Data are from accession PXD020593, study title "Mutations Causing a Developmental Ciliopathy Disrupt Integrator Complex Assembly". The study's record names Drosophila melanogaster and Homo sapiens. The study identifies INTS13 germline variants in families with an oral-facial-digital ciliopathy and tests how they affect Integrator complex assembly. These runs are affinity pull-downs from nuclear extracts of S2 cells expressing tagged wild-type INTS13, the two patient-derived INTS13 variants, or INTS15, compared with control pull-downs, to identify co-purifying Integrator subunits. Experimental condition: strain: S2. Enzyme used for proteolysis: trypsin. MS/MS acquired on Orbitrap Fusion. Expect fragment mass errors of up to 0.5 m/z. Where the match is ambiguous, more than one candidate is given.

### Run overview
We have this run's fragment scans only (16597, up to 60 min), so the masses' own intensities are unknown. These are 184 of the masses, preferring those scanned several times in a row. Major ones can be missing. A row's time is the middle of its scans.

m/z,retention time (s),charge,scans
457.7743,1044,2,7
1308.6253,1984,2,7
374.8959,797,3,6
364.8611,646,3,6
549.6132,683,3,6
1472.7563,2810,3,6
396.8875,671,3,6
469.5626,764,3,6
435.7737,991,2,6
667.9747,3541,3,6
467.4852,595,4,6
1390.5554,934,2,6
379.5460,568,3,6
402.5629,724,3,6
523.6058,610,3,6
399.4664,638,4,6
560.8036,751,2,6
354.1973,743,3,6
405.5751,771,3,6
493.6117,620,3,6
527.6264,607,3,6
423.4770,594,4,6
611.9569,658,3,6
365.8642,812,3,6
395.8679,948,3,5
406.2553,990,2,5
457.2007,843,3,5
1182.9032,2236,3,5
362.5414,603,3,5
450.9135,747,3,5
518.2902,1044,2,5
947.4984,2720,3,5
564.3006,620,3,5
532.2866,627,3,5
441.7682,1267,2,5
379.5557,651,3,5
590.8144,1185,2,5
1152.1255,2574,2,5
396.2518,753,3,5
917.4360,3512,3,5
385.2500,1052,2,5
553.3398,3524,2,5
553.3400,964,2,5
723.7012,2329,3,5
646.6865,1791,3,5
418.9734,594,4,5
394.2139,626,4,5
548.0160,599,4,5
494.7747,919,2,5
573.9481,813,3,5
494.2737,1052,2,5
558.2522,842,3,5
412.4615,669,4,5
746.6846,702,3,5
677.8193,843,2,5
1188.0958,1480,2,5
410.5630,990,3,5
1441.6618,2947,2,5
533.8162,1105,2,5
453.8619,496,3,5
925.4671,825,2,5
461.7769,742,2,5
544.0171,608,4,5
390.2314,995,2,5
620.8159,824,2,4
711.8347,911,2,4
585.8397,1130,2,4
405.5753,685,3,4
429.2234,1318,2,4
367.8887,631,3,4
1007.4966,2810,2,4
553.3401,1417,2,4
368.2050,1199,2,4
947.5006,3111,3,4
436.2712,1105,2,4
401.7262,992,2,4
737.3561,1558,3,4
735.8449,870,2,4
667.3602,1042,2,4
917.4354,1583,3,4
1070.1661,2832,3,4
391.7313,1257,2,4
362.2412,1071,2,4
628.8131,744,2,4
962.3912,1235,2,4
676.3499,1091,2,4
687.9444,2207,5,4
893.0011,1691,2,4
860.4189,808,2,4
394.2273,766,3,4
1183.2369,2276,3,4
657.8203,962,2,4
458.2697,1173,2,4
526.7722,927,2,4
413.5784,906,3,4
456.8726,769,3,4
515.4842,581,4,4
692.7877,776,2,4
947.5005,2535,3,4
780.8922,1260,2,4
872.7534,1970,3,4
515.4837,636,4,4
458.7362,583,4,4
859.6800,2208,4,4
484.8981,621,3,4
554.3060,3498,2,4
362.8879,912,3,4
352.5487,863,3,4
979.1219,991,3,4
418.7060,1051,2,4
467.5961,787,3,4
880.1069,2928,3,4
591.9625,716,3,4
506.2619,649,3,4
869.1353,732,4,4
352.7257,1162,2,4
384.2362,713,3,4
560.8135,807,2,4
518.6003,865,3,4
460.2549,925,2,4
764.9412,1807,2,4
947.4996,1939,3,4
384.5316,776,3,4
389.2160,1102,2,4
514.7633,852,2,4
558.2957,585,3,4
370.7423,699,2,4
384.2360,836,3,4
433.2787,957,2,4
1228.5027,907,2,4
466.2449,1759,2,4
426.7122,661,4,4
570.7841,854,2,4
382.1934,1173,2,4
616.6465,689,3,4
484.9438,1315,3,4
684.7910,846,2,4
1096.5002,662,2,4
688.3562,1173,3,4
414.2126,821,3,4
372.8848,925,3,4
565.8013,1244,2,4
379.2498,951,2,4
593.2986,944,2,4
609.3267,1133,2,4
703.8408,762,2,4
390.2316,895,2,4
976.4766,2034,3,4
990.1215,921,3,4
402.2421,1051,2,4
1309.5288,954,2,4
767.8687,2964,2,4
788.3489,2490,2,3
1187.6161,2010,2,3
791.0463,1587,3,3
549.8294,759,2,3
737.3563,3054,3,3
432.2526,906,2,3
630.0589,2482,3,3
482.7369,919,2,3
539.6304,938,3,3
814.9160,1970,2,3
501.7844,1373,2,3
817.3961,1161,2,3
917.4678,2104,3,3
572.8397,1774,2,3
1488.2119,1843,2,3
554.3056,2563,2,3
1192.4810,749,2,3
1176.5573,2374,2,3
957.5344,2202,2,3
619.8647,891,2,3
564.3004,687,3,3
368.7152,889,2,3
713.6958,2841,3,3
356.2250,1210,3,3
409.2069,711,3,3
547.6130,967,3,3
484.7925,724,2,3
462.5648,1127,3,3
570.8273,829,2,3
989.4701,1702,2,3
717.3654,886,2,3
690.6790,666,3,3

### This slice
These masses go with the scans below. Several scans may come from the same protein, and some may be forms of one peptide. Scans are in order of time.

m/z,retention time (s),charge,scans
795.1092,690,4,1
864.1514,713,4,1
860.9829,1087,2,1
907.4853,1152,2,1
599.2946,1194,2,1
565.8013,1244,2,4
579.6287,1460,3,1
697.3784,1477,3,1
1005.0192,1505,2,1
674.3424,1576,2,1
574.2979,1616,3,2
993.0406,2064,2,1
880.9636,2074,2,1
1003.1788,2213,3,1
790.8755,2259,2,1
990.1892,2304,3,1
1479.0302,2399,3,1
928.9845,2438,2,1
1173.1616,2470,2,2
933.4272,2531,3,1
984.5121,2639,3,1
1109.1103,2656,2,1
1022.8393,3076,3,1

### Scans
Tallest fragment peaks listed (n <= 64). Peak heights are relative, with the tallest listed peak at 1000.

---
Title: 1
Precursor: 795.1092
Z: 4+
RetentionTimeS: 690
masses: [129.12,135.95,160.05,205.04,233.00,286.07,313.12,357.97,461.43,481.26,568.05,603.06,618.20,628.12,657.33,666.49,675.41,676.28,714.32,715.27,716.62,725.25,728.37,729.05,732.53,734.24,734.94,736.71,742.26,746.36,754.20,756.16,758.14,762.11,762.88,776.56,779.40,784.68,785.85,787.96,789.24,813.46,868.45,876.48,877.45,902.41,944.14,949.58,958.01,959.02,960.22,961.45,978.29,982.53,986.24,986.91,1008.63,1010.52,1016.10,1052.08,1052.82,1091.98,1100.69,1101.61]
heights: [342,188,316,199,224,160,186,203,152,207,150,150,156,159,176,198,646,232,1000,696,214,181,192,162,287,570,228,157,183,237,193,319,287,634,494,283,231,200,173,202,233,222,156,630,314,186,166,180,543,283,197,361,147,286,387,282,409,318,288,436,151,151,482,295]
Sequence: MTADKDTQSPSTYC[Carbamidomethyl]QNPQYHVHQQNAK - 99%
From: Eukaryotic translation initiation factor 4E transporter (4E-T, Q8IH18)
What each peak is: 725.25 [y6]; 961.45 [y8 +HV]; 675.41 [y11++ +PQY]; 732.53 [y12++ +N]; 876.48 [y14++ +C[Carbamidomethyl]Q]; 958.01 [y15++ +Y]; 1008.63 [y16++ +T]; 1052.08 [y17++ +S]; 1100.69 [y18++ +P]; 734.24 [y18+++]; 233.00 [b2 +MT]; 978.29 [b9]; 129.12 [y1-H2O]; 286.07 [b3-H2O]; 746.36 [b7-NH3]; 205.04 [a2]; 135.95 [imm. Y]

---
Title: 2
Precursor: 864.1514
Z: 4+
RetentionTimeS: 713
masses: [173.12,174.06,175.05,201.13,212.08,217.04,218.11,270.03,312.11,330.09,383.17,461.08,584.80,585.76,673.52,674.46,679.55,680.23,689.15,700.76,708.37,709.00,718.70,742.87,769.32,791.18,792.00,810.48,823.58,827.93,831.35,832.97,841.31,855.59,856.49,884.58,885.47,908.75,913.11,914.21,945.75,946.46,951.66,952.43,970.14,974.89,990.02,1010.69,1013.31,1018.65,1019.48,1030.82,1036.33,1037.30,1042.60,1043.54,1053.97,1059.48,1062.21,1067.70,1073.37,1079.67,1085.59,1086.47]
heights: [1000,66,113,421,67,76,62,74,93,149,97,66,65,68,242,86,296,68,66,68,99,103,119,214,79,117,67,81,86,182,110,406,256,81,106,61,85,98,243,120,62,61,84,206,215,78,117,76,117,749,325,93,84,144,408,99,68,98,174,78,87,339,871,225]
Sequence: TVEASIENEKETSPNGSGSTSSLNQHNQSQHR - 99%
From: Eukaryotic translation initiation factor 4E transporter (4E-T, Q8IH18)
What each peak is: 175.05 [y1 +R]; 312.11 [y2 +H]; 769.32 [y6]; 884.58 [y16++]; 913.11 [y17++ +G]; 970.14 [y18++ +N]; 1018.65 [y19++ +P]; 679.55 [y19+++]; 1062.21 [y20++ +S]; 827.93 [y23+++ +KET]; 1042.60 [y29+++]; 1085.59 [y30+++ +E]; 201.13 [b2 +TV]; 330.09 [b3 +E]; 383.17 [b4-H2O]; 173.12 [a2]

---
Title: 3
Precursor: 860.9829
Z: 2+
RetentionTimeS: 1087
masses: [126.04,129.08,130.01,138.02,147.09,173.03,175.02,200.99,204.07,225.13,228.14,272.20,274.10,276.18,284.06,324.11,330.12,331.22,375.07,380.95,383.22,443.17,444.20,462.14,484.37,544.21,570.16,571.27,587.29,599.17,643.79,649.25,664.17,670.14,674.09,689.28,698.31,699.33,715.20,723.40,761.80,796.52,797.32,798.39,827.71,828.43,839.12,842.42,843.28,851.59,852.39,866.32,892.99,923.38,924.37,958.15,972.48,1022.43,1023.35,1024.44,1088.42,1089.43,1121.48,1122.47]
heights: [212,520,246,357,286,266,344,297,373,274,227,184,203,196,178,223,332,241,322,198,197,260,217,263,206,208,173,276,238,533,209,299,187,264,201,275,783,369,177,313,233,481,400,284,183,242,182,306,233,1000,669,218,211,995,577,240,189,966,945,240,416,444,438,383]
Sequence: KFVSHVVGTTFQTIR selected as M+1 - 99%
From: Eukaryotic translation initiation factor 3 subunit K (eIF3k, Q9W2D9)
What each peak is: 175.02 [y1 +R]; 664.17 [y5]; 866.32 [y7 +TT]; 923.38 [y8 +G]; 1022.43 [y9 +V]; 1121.48 [y10 +V]; 796.52 [y14++]; 276.18 [b2 +KF]; 375.07 [b3 +V]; 462.14 [b4 +S]; 599.17 [b5 +H]; 698.31 [b6 +V]; 571.27 [a5]; 851.59 [precursor-H2O++]; 699.33 [b6 isotope]; 924.37 [y8 isotope]; 1122.47 [y10 isotope]

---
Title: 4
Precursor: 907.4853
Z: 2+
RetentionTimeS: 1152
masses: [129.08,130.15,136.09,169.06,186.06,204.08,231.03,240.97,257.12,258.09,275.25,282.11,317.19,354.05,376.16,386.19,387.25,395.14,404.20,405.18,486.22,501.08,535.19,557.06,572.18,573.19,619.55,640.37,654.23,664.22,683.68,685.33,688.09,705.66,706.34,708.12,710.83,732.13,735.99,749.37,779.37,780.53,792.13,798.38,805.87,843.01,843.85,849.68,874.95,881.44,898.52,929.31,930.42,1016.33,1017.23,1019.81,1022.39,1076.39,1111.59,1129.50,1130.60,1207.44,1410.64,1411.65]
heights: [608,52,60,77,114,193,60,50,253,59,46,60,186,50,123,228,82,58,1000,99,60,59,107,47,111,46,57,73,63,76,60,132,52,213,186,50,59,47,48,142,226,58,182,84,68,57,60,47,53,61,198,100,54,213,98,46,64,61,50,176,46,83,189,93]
Sequence: AGKFPALLSHQESMIGK - 99%
From: Large ribosomal subunit protein uL1 (RpL10Ab, Q9VTP4)
What each peak is: 204.08 [y2 +GK]; 317.19 [y3 +I]; 535.19 [y5 +SM]; 664.22 [y6 +E]; 792.13 [y7 +Q]; 929.31 [y8 +H]; 1016.33 [y9 +S]; 1129.50 [y10 +L]; 1410.64 [y13 +PAL]; 705.66 [y13++]; 779.37 [y14++ +F]; 129.08 [b2 +AG]; 257.12 [b3 +K]; 404.20 [b4 +F]; 501.08 [b5 +P]; 572.18 [b6 +A]; 685.33 [b7 +L]; 798.38 [b8 +L]; 1022.39 [b10 +SH]; 749.37 [b14++]; 805.87 [b15++ +I]; 186.06 [y2-H2O]; 1111.59 [y10-H2O]; 386.19 [b4-H2O]; 376.16 [a4]; 898.52 [precursor-H2O++]; 387.25 [b4-H2O isotope]; 405.18 [b4 isotope]; 573.19 [b6 isotope]; 930.42 [y8 isotope]; 1017.23 [y9 isotope]; 1130.60 [y10 isotope]; 1411.65 [y13 isotope]

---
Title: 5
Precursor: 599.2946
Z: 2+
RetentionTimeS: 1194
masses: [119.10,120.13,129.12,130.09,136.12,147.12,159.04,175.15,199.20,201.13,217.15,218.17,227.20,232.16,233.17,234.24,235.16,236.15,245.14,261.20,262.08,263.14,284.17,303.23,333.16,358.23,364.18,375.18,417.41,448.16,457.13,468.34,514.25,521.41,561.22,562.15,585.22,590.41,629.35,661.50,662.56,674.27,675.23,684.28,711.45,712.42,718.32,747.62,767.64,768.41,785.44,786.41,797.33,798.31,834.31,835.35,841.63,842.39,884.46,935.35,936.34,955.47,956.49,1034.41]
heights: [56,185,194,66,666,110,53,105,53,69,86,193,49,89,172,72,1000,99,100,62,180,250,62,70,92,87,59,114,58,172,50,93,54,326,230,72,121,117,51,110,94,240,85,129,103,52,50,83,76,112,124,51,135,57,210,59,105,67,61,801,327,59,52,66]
Sequence: YVTC[Carbamidomethyl]ILDDAK - 99%
From: Transcription initiation factor TFIID subunit 9 (Taf9, Q27272)
What each peak is: 147.12 [y1 +K]; 218.17 [y2 +A]; 333.16 [y3 +D]; 448.16 [y4 +D]; 561.22 [y5 +L]; 674.27 [y6 +I]; 834.31 [y7 +C[Carbamidomethyl]]; 935.35 [y8 +T]; 468.34 [y8++]; 263.14 [b2 +YV]; 364.18 [b3 +T]; 129.12 [y1-H2O]; 201.13 [y2-NH3]; 245.14 [b2-H2O]; 235.16 [a2]; 590.41 [precursor-H2O++]; 562.15 [y5 isotope]; 675.23 [y6 isotope]; 835.35 [y7 isotope]; 936.34 [y8 isotope]

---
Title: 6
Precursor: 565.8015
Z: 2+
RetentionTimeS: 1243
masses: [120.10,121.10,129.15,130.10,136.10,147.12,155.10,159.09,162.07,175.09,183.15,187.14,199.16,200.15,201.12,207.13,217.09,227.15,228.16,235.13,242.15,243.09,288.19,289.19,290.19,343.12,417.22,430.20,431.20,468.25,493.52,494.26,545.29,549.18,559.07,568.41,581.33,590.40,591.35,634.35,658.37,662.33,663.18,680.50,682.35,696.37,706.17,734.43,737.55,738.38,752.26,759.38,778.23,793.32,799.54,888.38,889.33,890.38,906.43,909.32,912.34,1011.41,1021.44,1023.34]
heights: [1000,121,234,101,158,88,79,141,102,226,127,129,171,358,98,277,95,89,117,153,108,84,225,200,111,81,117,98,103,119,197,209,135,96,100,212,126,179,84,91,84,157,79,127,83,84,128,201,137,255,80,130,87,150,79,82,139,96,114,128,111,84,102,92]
Sequence: no confident match

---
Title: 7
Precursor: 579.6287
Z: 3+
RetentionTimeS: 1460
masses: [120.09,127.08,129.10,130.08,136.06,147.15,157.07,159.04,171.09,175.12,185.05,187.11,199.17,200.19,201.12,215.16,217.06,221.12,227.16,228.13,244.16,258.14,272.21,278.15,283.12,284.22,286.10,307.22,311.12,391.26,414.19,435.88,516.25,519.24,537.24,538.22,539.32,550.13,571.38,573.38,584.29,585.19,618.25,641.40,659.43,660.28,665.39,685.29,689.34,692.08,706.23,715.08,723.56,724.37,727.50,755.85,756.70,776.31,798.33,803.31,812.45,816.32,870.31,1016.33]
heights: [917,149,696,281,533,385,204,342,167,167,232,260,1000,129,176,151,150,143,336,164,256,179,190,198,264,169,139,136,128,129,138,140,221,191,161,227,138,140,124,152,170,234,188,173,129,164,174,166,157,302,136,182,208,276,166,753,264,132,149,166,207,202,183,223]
Sequence: ILGATDSSGHLM[Oxidation]FLMK - 99%
From: GM01918p (HP1b, Q95SE0)
What each peak is: 147.15 [y1 +K]; 278.15 [y2 +M]; 391.26 [y3 +L]; 538.22 [y4 +F]; 685.29 [y5 +M[Oxidation]]; 798.33 [y6 +L]; 641.40 [y11++]; 692.08 [y12++ +T]; 727.50 [y13++ +A]; 755.85 [y14++ +G]; 812.45 [y15++ +L]; 227.16 [b2 +IL]; 571.38 [b6]; 129.10 [y1-H2O]; 199.17 [a2]; 120.09 [imm. F]

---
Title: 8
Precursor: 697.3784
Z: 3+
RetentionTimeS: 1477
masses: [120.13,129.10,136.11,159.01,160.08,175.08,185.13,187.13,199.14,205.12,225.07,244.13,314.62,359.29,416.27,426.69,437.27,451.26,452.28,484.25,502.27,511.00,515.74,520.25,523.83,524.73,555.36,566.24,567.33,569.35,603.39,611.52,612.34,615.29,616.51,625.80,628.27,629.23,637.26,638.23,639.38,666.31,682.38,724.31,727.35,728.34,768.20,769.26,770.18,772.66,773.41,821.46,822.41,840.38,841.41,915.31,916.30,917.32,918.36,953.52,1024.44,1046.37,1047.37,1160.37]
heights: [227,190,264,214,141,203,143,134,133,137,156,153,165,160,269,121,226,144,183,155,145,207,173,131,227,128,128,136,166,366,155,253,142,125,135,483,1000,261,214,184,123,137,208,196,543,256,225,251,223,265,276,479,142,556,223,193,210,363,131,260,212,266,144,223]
Sequence: HSLVGKDDDVALIVPDLQR - 99%
From: Ribosomal L1 domain-containing protein CG13096 (CG13096, Q9VLK2)
What each peak is: 175.08 [y1 +R]; 416.27 [y3 +LQ]; 628.27 [y5 +PD]; 314.62 [y5++]; 727.35 [y6 +V]; 840.38 [y7 +I]; 953.52 [y8 +L]; 225.07 [b2 +HS]; 437.27 [b4 +LV]; 426.69 [b8++]; 484.25 [b9++ +D]; 569.35 [b11++ +VA]; 625.80 [b12++ +L]; 682.38 [b13++ +I]; 629.23 [y5 isotope]; 728.34 [y6 isotope]; 841.41 [y7 isotope]

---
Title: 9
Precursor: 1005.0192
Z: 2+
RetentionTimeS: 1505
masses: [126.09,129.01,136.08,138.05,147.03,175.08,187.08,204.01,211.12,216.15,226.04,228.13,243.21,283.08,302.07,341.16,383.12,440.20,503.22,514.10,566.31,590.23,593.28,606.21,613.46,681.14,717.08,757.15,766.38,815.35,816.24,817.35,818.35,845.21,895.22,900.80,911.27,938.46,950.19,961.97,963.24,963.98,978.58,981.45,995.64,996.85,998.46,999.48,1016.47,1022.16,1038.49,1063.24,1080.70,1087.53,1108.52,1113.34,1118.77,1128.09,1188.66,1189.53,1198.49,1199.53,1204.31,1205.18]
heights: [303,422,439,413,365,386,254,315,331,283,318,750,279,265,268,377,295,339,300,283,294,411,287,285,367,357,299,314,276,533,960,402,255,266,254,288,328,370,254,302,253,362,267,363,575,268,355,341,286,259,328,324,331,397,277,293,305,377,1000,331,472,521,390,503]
Sequence: INLNTAALTVSSAYSNQNK - 90%
From: Eukaryotic translation initiation factor 4E transporter (4E-T, Q8IH18)
What each peak is: 147.03 [y1 +K]; 503.22 [y4 +NQN]; 590.23 [y5 +S]; 911.27 [y8 +SAY]; 998.46 [y9 +S]; 1198.49 [y11 +TV]; 228.13 [b2 +IN]; 341.16 [b3 +L]; 129.01 [y1-H2O]; 136.08 [imm. Y]

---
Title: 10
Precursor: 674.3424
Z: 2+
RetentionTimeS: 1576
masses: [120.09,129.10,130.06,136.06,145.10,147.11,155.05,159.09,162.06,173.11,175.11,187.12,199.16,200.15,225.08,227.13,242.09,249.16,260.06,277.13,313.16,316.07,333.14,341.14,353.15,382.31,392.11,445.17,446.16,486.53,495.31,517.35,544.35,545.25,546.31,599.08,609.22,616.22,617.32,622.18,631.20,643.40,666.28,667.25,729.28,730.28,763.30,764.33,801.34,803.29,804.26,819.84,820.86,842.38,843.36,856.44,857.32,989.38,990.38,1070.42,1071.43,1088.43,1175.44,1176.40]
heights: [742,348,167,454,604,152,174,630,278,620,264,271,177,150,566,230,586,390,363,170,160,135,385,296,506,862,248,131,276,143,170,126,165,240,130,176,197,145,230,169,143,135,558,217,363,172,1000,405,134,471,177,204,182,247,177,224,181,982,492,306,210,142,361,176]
Sequence: TASVWEEVIGEK - 99%
From: Nucleoporin seh1 (Nup44A, Q7K2X8)
What each peak is: 147.11 [y1 +K]; 333.14 [y3 +GE]; 446.16 [y4 +I]; 803.29 [y7 +EEV]; 989.38 [y8 +W]; 495.31 [y8++]; 1088.43 [y9 +V]; 1175.44 [y10 +S]; 173.11 [b2 +TA]; 260.06 [b3 +S]; 129.10 [y1-H2O]; 316.07 [y3-NH3]; 155.05 [b2-H2O]; 242.09 [b3-H2O]; 341.14 [b4-H2O]; 145.10 [a2]; 545.25 [y5 or b5]; 666.28 [precursor-NH3++]; 159.09 [imm. W]; 804.26 [y7 isotope]; 990.38 [y8 isotope]; 1176.40 [y10 isotope]

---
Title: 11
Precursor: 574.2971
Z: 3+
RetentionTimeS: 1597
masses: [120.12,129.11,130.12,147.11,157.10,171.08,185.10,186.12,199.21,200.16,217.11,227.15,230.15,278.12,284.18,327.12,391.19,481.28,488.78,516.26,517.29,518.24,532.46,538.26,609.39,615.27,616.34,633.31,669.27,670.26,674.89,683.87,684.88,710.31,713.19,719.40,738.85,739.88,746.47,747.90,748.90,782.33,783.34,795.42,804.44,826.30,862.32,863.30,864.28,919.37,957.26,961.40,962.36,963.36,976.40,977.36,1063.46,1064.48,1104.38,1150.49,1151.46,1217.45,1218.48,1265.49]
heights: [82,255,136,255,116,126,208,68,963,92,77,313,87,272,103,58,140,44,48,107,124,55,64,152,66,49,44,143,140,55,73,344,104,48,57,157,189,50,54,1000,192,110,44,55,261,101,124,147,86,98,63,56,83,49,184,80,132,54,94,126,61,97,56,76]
Relative to scan 7, the neutral mass is about 15.99 Da lighter. Shared peaks include scan 7's b2, y1, y2, y3 and y4. Moved by the same mass, divided by the ion's charge: that scan's y5 to 669.27, y6 to 782.33, y11++ to 633.31, y12++ to 683.87, y13++ to 719.40.
Sequence: ILGATDSSGHLMFLMK - 99%
From: GM01918p (HP1b, Q95SE0)
What each peak is: 147.11 [y1 +K]; 278.12 [y2 +M]; 391.19 [y3 +L]; 538.26 [y4 +F]; 669.27 [y5 +M]; 782.33 [y6 +L]; 919.37 [y7 +H]; 976.40 [y8 +G]; 488.78 [y8++]; 1063.46 [y9 +S]; 532.46 [y9++]; 1150.49 [y10 +S]; 1265.49 [y11 +D]; 633.31 [y11++]; 683.87 [y12++ +T]; 719.40 [y13++ +A]; 747.90 [y14++ +G]; 804.44 [y15++ +L]; 227.15 [b2 +IL]; 284.18 [b3 +G]; 129.11 [y1-H2O]; 674.89 [y12-H2O++]; 710.31 [y13-H2O++]; 738.85 [y14-H2O++]; 795.42 [y15-H2O++]; 199.21 [a2]; 120.12 [imm. F]; 670.26 [y5 isotope]; 783.34 [y6 isotope]; 977.36 [y8 isotope]; 1064.48 [y9 isotope]; 1151.46 [y10 isotope]

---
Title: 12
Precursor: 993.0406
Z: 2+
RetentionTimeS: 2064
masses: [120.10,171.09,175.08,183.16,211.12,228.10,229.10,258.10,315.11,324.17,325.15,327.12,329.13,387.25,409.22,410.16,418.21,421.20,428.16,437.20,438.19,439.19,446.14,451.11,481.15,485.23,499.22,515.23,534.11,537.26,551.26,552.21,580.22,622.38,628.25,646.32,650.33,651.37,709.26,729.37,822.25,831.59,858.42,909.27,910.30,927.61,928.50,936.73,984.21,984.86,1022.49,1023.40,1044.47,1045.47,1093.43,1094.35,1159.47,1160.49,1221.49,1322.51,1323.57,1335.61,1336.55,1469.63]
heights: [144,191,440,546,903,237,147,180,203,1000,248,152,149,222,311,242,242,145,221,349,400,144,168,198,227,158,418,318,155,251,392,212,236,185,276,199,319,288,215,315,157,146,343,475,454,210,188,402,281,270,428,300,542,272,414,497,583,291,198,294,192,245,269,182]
Sequence: LPLLNVNQALSLEEFER - 99%
From: Eukaryotic translation initiation factor 4E transporter (4E-T, Q8IH18)
What each peak is: 175.08 [y1 +R]; 451.11 [y3 +FE]; 580.22 [y4 +E]; 709.26 [y5 +E]; 822.25 [y6 +L]; 909.27 [y7 +S]; 1022.49 [y8 +L]; 1093.43 [y9 +A]; 1221.49 [y10 +Q]; 1335.61 [y11 +N]; 831.59 [y14++ +LNV]; 936.73 [y16++ +PL]; 211.12 [b2 +LP]; 324.17 [b3 +L]; 437.20 [b4 +L]; 551.26 [b5 +N]; 650.33 [b6 +V]; 534.11 [b5-NH3]; 183.16 [a2]; 409.22 [a4]; 622.38 [a6]; 984.21 [precursor-H2O++]; 120.10 [imm. F]; 1023.40 [y8 isotope]

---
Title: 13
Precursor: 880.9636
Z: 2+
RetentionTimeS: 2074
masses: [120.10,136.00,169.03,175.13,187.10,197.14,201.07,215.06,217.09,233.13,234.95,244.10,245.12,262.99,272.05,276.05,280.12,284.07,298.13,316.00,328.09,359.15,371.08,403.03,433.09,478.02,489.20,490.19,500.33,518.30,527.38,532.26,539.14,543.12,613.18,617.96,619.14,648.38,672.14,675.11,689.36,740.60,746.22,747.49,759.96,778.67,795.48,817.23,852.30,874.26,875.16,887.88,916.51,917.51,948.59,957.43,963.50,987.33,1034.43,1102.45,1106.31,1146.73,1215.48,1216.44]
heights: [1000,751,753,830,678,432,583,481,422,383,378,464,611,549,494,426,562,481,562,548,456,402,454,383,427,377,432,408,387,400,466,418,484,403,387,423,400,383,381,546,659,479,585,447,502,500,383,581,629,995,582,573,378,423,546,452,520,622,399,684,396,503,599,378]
Sequence: FDLGILDLGAAGENVTR - 99%
From: Protein strawberry notch (sno, A8JUV0)
What each peak is: 175.13 [y1 +R]; 276.05 [y2 +T]; 489.20 [y4 +NV]; 675.11 [y6 +GE]; 746.22 [y7 +A]; 817.23 [y8 +A]; 874.26 [y9 +G]; 987.33 [y10 +L]; 1102.45 [y11 +D]; 1215.48 [y12 +L]; 262.99 [b2 +FD]; 433.09 [b4 +LG]; 234.95 [a2]; 875.16 [y9 isotope]; 1216.44 [y12 isotope]

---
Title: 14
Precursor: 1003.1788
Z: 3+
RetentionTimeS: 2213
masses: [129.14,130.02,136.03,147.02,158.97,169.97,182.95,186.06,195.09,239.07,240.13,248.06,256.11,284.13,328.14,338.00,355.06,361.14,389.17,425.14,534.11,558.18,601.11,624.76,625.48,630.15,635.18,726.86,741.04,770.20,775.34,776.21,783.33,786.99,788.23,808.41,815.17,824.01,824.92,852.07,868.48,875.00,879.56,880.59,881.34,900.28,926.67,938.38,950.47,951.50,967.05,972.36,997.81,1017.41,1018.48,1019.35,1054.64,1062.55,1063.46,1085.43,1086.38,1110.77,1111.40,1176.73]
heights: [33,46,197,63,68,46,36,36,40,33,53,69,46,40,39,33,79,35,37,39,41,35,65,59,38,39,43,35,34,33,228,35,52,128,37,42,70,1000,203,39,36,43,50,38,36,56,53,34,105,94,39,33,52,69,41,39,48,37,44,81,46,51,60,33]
Sequence: WPAAFDVIANYLPPPSHNPLTETDLTK - 99%
From: GST-containing FLYWCH zinc-finger protein (gfzf, Q6NP69)
What each peak is: 147.02 [y1 +K]; 248.06 [y2 +T]; 361.14 [y3 +L]; 1017.41 [y9]; 726.86 [y13++]; 775.34 [y14++ +P]; 824.01 [y15++ +P]; 284.13 [b2 +WP]; 355.06 [b3 +A]; 900.28 [b8]; 1085.43 [b10 +AN]; 130.02 [y1-NH3]; 256.11 [a2]; 136.03 [imm. Y]; 1018.48 [y9 isotope]; 1086.38 [b10 isotope]

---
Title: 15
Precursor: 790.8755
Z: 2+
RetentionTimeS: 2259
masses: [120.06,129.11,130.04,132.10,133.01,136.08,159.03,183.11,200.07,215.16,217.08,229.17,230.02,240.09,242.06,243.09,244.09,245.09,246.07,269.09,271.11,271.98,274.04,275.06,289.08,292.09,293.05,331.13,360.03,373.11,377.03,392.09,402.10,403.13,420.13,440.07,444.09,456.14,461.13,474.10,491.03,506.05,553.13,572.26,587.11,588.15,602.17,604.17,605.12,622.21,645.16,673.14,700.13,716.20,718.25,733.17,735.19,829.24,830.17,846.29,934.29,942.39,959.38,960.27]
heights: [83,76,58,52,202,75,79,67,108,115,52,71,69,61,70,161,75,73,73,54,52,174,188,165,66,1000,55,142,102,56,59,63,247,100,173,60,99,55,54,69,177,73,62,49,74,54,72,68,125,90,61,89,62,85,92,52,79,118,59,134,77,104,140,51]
Sequence: IEFDNVGALMAQC[Carbamidomethyl]L - 99%
From: Eukaryotic translation initiation factor 3 subunit K (eIF3k, Q9W2D9)
What each peak is: 132.10 [y1 +L]; 292.09 [y2 +C[Carbamidomethyl]]; 420.13 [y3 +Q]; 491.03 [y4 +A]; 622.21 [y5 +M]; 735.19 [y6 +L]; 243.09 [b2 +IE]; 718.25 [b6]; 846.29 [b8 +GA]; 959.38 [b9 +L]; 274.04 [y2-H2O]; 402.10 [y3-H2O]; 474.10 [y4-NH3]; 604.17 [y5-H2O]; 605.12 [y5-NH3]; 602.17 [b5-NH3]; 829.24 [b8-NH3]; 942.39 [b9-NH3]; 215.16 [a2]; 120.06 [imm. F]; 830.17 [b8-NH3 isotope]; 960.27 [b9 isotope]

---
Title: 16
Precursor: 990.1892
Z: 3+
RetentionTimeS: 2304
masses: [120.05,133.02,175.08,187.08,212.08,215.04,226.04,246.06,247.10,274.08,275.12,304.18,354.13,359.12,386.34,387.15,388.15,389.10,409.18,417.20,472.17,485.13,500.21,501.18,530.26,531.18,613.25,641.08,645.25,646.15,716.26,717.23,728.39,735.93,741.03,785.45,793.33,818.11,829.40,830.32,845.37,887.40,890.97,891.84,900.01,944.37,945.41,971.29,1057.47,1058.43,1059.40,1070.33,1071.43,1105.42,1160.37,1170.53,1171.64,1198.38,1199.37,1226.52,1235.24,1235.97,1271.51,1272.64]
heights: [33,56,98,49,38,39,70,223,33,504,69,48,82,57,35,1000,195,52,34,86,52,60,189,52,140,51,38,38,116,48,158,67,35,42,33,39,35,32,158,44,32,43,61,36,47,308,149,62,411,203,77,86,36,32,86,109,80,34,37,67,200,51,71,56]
Sequence: C[Carbamidomethyl]LLLPQQMKDENVQTIIDLADILER - 99%
From: Eukaryotic translation initiation factor 3 subunit K (eIF3k, Q9W2D9)
What each peak is: 175.08 [y1 +R]; 304.18 [y2 +E]; 417.20 [y3 +L]; 530.26 [y4 +I]; 645.25 [y5 +D]; 716.26 [y6 +A]; 829.40 [y7 +L]; 944.37 [y8 +D]; 1057.47 [y9 +I]; 1170.53 [y10 +I]; 1271.51 [y11 +T]; 1235.24 [y21++]; 274.08 [b2 +C[Carbamidomethyl]L]; 387.15 [b3 +L]; 500.21 [b4 +L]; 735.93 [b12++]; 900.01 [b15++ +VQT]; 1070.33 [b18++ +IID]; 133.02 [a1]; 246.06 [a2]; 359.12 [a3]; 388.15 [b3 isotope]; 501.18 [b4 isotope]; 531.18 [y4 isotope]; 646.15 [y5 isotope]; 717.23 [y6 isotope]; 830.32 [y7 isotope]; 945.41 [y8 isotope]; 1171.64 [y10 isotope]; 1272.64 [y11 isotope]

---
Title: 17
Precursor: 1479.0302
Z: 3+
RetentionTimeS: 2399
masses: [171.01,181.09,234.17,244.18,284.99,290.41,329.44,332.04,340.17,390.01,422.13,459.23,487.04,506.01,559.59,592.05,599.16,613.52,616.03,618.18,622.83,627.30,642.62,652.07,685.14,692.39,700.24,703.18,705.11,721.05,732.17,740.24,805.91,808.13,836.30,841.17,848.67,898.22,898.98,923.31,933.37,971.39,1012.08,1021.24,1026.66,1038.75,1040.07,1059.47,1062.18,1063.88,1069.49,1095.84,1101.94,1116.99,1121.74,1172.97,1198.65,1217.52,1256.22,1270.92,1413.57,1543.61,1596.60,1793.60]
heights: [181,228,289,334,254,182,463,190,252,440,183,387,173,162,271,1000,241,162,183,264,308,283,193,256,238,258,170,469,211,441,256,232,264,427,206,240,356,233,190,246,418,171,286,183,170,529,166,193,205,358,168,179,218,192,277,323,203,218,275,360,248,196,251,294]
Sequence: no reliable match

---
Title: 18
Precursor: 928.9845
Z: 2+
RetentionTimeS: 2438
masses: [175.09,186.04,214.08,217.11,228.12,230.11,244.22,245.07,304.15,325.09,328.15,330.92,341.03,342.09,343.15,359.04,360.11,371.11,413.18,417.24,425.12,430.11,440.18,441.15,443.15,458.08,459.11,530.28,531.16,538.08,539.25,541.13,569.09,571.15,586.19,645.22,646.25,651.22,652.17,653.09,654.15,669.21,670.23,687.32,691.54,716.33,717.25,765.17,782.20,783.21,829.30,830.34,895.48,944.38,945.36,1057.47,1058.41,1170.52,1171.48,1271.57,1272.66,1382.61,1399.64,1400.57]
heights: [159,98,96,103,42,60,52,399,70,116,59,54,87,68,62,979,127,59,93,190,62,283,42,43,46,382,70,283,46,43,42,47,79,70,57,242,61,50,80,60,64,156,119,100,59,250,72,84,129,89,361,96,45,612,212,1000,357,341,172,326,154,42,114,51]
Against scan 16, the neutral mass is about 1111.59 Da lighter. Recurring here: that scan's y4, y5, y6, y7, y8, y9, y10 and y11.
Sequence: DENVQTIIDLADILER - 99%
From: Eukaryotic translation initiation factor 3 subunit K (eIF3k, Q9W2D9)
What each peak is: 175.09 [y1 +R]; 304.15 [y2 +E]; 417.24 [y3 +L]; 530.28 [y4 +I]; 645.22 [y5 +D]; 716.33 [y6 +A]; 829.30 [y7 +L]; 944.38 [y8 +D]; 1057.47 [y9 +I]; 1170.52 [y10 +I]; 1271.57 [y11 +T]; 1399.64 [y12 +Q]; 245.07 [b2 +DE]; 359.04 [b3 +N]; 458.08 [b4 +V]; 586.19 [b5 +Q]; 687.32 [b6 +T]; 1382.61 [y12-NH3]; 341.03 [b3-H2O]; 440.18 [b4-H2O]; 441.15 [b4-NH3]; 569.09 [b5-NH3]; 669.21 [b6-H2O]; 782.20 [b7-H2O]; 895.48 [b8-H2O]; 217.11 [a2]; 330.92 [a3]; 430.11 [a4]; 360.11 [b3 isotope]; 459.11 [b4 isotope]; 531.16 [y4 isotope]; 646.25 [y5 isotope]; 717.25 [y6 isotope]; 830.34 [y7 isotope]; 945.36 [y8 isotope]; 1058.41 [y9 isotope]; 1171.48 [y10 isotope]; 1272.66 [y11 isotope]; 1400.57 [y12 isotope]

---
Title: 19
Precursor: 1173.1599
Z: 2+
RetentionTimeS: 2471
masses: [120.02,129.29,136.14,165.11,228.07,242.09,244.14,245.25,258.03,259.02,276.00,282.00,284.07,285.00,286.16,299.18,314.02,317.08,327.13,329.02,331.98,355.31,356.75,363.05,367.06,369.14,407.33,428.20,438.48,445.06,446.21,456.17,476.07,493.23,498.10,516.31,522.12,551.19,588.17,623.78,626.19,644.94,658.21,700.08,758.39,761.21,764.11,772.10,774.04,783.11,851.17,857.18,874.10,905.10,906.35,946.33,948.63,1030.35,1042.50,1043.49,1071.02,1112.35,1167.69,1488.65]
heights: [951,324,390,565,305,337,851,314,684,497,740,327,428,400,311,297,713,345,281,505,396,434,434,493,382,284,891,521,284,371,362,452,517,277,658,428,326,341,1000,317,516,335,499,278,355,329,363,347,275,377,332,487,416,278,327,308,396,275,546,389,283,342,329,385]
Sequence: SDELAQNVNLSINFLVSLLKK - 90%
From: Large ribosomal subunit protein uL1 (RpL10Ab, Q9VTP4)
What each peak is: 588.17 [y5]; 1488.65 [y13]; 331.98 [b3 +SDE]; 445.06 [b4 +L]; 516.31 [b5 +A]; 758.39 [b7 +QN]; 857.18 [b8 +V]; 314.02 [b3-H2O]; 498.10 [b5-H2O]; 626.19 [b6-H2O]; 120.02 [imm. F]

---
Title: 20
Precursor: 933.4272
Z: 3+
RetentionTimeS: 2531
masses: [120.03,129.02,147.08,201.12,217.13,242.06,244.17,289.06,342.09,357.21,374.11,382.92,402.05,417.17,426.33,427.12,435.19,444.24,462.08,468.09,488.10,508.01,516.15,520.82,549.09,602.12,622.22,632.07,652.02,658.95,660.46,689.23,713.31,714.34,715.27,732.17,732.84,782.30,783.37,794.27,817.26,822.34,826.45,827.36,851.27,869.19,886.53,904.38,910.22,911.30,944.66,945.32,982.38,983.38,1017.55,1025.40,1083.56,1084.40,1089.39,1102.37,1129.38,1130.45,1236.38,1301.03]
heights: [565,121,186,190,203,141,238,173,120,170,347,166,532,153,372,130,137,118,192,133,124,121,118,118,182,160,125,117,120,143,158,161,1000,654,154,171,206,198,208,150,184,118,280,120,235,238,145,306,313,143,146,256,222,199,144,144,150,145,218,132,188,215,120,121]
Sequence: [Acetyl]-MDIFSNC[Carbamidomethyl]PGFC[Carbamidomethyl]PSC[Carbamidomethyl]GSILPELQVK - 99%
From: DNA-directed RNA polymerase subunit (Polr1H, Q9VD81)
What each peak is: 147.08 [y1 +K]; 374.11 [y3 +QV]; 244.17 [y4++ +L]; 713.31 [y6 +PE]; 826.45 [y7 +L]; 1083.56 [y10 +GSI]; 622.22 [y11++ +C[Carbamidomethyl]]; 794.27 [y14++ +C[Carbamidomethyl]PS]; 1025.40 [y18++]; 289.06 [b2 +[Acetyl]-MD]; 402.05 [b3 +I]; 549.09 [b4 +F]; 910.22 [b7 +SNC[Carbamidomethyl]]; 129.02 [y1-H2O]; 732.17 [b6-H2O]; 120.03 [imm. F]; 827.36 [y7 isotope]; 911.30 [b7 isotope]

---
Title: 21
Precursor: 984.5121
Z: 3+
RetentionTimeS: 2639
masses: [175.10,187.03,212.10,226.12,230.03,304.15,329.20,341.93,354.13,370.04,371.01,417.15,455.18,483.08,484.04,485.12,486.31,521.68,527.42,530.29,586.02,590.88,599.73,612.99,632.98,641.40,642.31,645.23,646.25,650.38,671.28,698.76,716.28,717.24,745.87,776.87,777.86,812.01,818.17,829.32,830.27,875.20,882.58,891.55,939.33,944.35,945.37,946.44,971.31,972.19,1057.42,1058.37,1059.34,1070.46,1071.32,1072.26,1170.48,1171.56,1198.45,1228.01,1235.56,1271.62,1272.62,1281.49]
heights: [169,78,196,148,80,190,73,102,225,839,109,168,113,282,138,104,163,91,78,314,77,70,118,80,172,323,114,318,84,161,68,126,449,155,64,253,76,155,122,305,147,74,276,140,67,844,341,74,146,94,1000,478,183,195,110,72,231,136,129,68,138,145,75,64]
Relative to scan 16, the neutral mass is about 17.03 Da lighter. The peaks in common include scan 16's y5, y6, y7, y8, y9, y10, y11 and y21++. Shifted by that mass, divided by the ion's charge: scan 16's b3 to 370.04, b4 to 483.08, b15++ to 891.55.
Sequence: C[Pyro-carbamidomethyl]LLLPQQMKDENVQTIIDLADILER - 70%; else something unlisted - 30%
From: Eukaryotic translation initiation factor 3 subunit K (eIF3k, Q9W2D9), if the peptide is right
What each peak is: 175.10 [y1 +R]; 304.15 [y2 +E]; 417.15 [y3 +L]; 530.29 [y4 +I]; 645.23 [y5 +D]; 716.28 [y6 +A]; 829.32 [y7 +L]; 944.35 [y8 +D]; 1057.42 [y9 +I]; 1170.48 [y10 +I]; 586.02 [y10++]; 1271.62 [y11 +T]; 1235.56 [y21++]; 370.04 [b3 +C[Pyro-carbamidomethyl]LL]; 483.08 [b4 +L]; 776.87 [b13++]; 891.55 [b15++ +QT]; 455.18 [a4]; 371.01 [b3 isotope]; 646.25 [y5 isotope]; 717.24 [y6 isotope]; 830.27 [y7 isotope]; 945.37 [y8 isotope]; 1058.37 [y9 isotope]; 1171.56 [y10 isotope]; 1272.62 [y11 isotope]

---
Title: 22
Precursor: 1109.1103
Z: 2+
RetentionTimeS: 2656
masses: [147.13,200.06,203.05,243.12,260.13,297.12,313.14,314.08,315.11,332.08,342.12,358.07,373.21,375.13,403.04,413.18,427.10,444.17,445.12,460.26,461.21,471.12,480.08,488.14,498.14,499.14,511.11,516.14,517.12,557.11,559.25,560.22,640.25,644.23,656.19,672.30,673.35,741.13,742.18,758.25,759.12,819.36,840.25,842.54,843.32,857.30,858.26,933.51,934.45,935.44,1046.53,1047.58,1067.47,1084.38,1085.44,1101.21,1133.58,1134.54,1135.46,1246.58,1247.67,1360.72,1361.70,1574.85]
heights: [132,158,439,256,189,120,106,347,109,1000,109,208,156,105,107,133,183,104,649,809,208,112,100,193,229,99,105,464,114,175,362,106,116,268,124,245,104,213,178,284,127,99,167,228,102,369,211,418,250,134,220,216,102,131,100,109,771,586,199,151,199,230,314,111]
Against scan 19, the neutral mass is about 128.10 Da lighter. Recurring here: that scan's b3, b4, b5, b7 and b8. Moved by the same mass: that scan's y5 to 460.26 (y4 here), y13 to 1360.72 (y12 here).
Sequence: SDELAQNVNLSINFLVSLLK - 99%
From: Large ribosomal subunit protein uL1 (RpL10Ab, Q9VTP4)
What each peak is: 147.13 [y1 +K]; 260.13 [y2 +L]; 373.21 [y3 +L]; 460.26 [y4 +S]; 559.25 [y5 +V]; 672.30 [y6 +L]; 819.36 [y7 +F]; 933.51 [y8 +N]; 1046.53 [y9 +I]; 1133.58 [y10 +S]; 1246.58 [y11 +L]; 1360.72 [y12 +N]; 203.05 [b2 +SD]; 332.08 [b3 +E]; 445.12 [b4 +L]; 516.14 [b5 +A]; 644.23 [b6 +Q]; 758.25 [b7 +N]; 857.30 [b8 +V]; 1084.38 [b10 +NL]; 243.12 [y2-NH3]; 842.54 [y15-H2O++]; 314.08 [b3-H2O]; 427.10 [b4-H2O]; 498.14 [b5-H2O]; 741.13 [b7-NH3]; 840.25 [b8-NH3]; 1067.47 [b10-NH3]; 488.14 [a5]; 461.21 [y4 isotope]; 499.14 [b5-H2O isotope]; 517.12 [b5 isotope]; 560.22 [y5 isotope]; 673.35 [y6 isotope]; 759.12 [b7 isotope]; 858.26 [b8 isotope]; 934.45 [y8 isotope]; 1085.44 [b10 isotope]; 1134.54 [y10 isotope]

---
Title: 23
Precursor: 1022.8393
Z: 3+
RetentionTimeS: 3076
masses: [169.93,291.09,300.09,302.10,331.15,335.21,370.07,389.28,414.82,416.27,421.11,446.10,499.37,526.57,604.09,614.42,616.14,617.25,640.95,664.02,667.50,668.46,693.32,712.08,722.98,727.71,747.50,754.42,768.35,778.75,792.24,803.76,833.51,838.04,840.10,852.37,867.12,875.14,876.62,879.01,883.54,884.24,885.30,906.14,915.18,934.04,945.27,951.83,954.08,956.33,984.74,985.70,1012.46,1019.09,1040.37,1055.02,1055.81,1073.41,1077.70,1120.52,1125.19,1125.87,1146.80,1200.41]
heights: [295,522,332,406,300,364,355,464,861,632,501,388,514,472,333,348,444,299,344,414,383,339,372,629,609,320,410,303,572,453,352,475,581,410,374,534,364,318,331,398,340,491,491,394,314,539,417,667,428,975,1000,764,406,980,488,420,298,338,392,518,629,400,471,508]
Sequence: unknown

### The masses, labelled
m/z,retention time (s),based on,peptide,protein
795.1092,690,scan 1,MTADKDTQSPSTYC[Carbamidomethyl]QNPQYHVHQQNAK,4E-T
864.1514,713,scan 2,TVEASIENEKETSPNGSGSTSSLNQHNQSQHR,4E-T
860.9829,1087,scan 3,KFVSHVVGTTFQTIR selected as M+1,eIF3k
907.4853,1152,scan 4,AGKFPALLSHQESMIGK,RpL10Ab
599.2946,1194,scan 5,YVTC[Carbamidomethyl]ILDDAK,Taf9
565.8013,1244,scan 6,not assigned,-
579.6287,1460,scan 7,ILGATDSSGHLM[Oxidation]FLMK,HP1b
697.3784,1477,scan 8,HSLVGKDDDVALIVPDLQR,CG13096
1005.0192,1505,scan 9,INLNTAALTVSSAYSNQNK,4E-T
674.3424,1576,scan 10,TASVWEEVIGEK,Nup44A
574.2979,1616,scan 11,ILGATDSSGHLMFLMK,HP1b
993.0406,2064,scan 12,LPLLNVNQALSLEEFER,4E-T
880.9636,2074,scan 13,FDLGILDLGAAGENVTR,sno
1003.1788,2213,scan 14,WPAAFDVIANYLPPPSHNPLTETDLTK,gfzf
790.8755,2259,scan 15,IEFDNVGALMAQC[Carbamidomethyl]L,eIF3k
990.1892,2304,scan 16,C[Carbamidomethyl]LLLPQQMKDENVQTIIDLADILER,eIF3k
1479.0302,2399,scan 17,not assigned,-
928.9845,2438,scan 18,DENVQTIIDLADILER,eIF3k
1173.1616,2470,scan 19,SDELAQNVNLSINFLVSLLKK,RpL10Ab
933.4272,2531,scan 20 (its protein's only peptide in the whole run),[Acetyl]-MDIFSNC[Carbamidomethyl]PGFC[Carbamidomethyl]PSC[Carbamidomethyl]GSILPELQVK,Polr1H (rests on one peptide)
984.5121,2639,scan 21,C[Pyro-carbamidomethyl]LLLPQQMKDENVQTIIDLADILER (uncertain),"eIF3k, if the peptide is right"
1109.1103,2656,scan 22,SDELAQNVNLSINFLVSLLK,RpL10Ab
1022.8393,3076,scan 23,not assigned,-

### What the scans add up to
- Scans 1, 2, 9 and 12: 4 peptides of Eukaryotic translation initiation factor 4E transporter (4E-T, Q8IH18). These scans cover residues 44-62, 236-267, 730-756 and 983-999 of its 1010 residues.
- Scans 3, 15, 16 and 18: 4 peptides of Eukaryotic translation initiation factor 3 subunit K (eIF3k, Q9W2D9). These scans cover residues 91-115, 144-158 and 209-222 of its 222 residues. Scan 21 may belong here too.
- Scans 4, 19 and 22: 3 peptides of Large ribosomal subunit protein uL1 (RpL10Ab, Q9VTP4). These scans cover residues 131-147 and 176-196 of its 217 residues.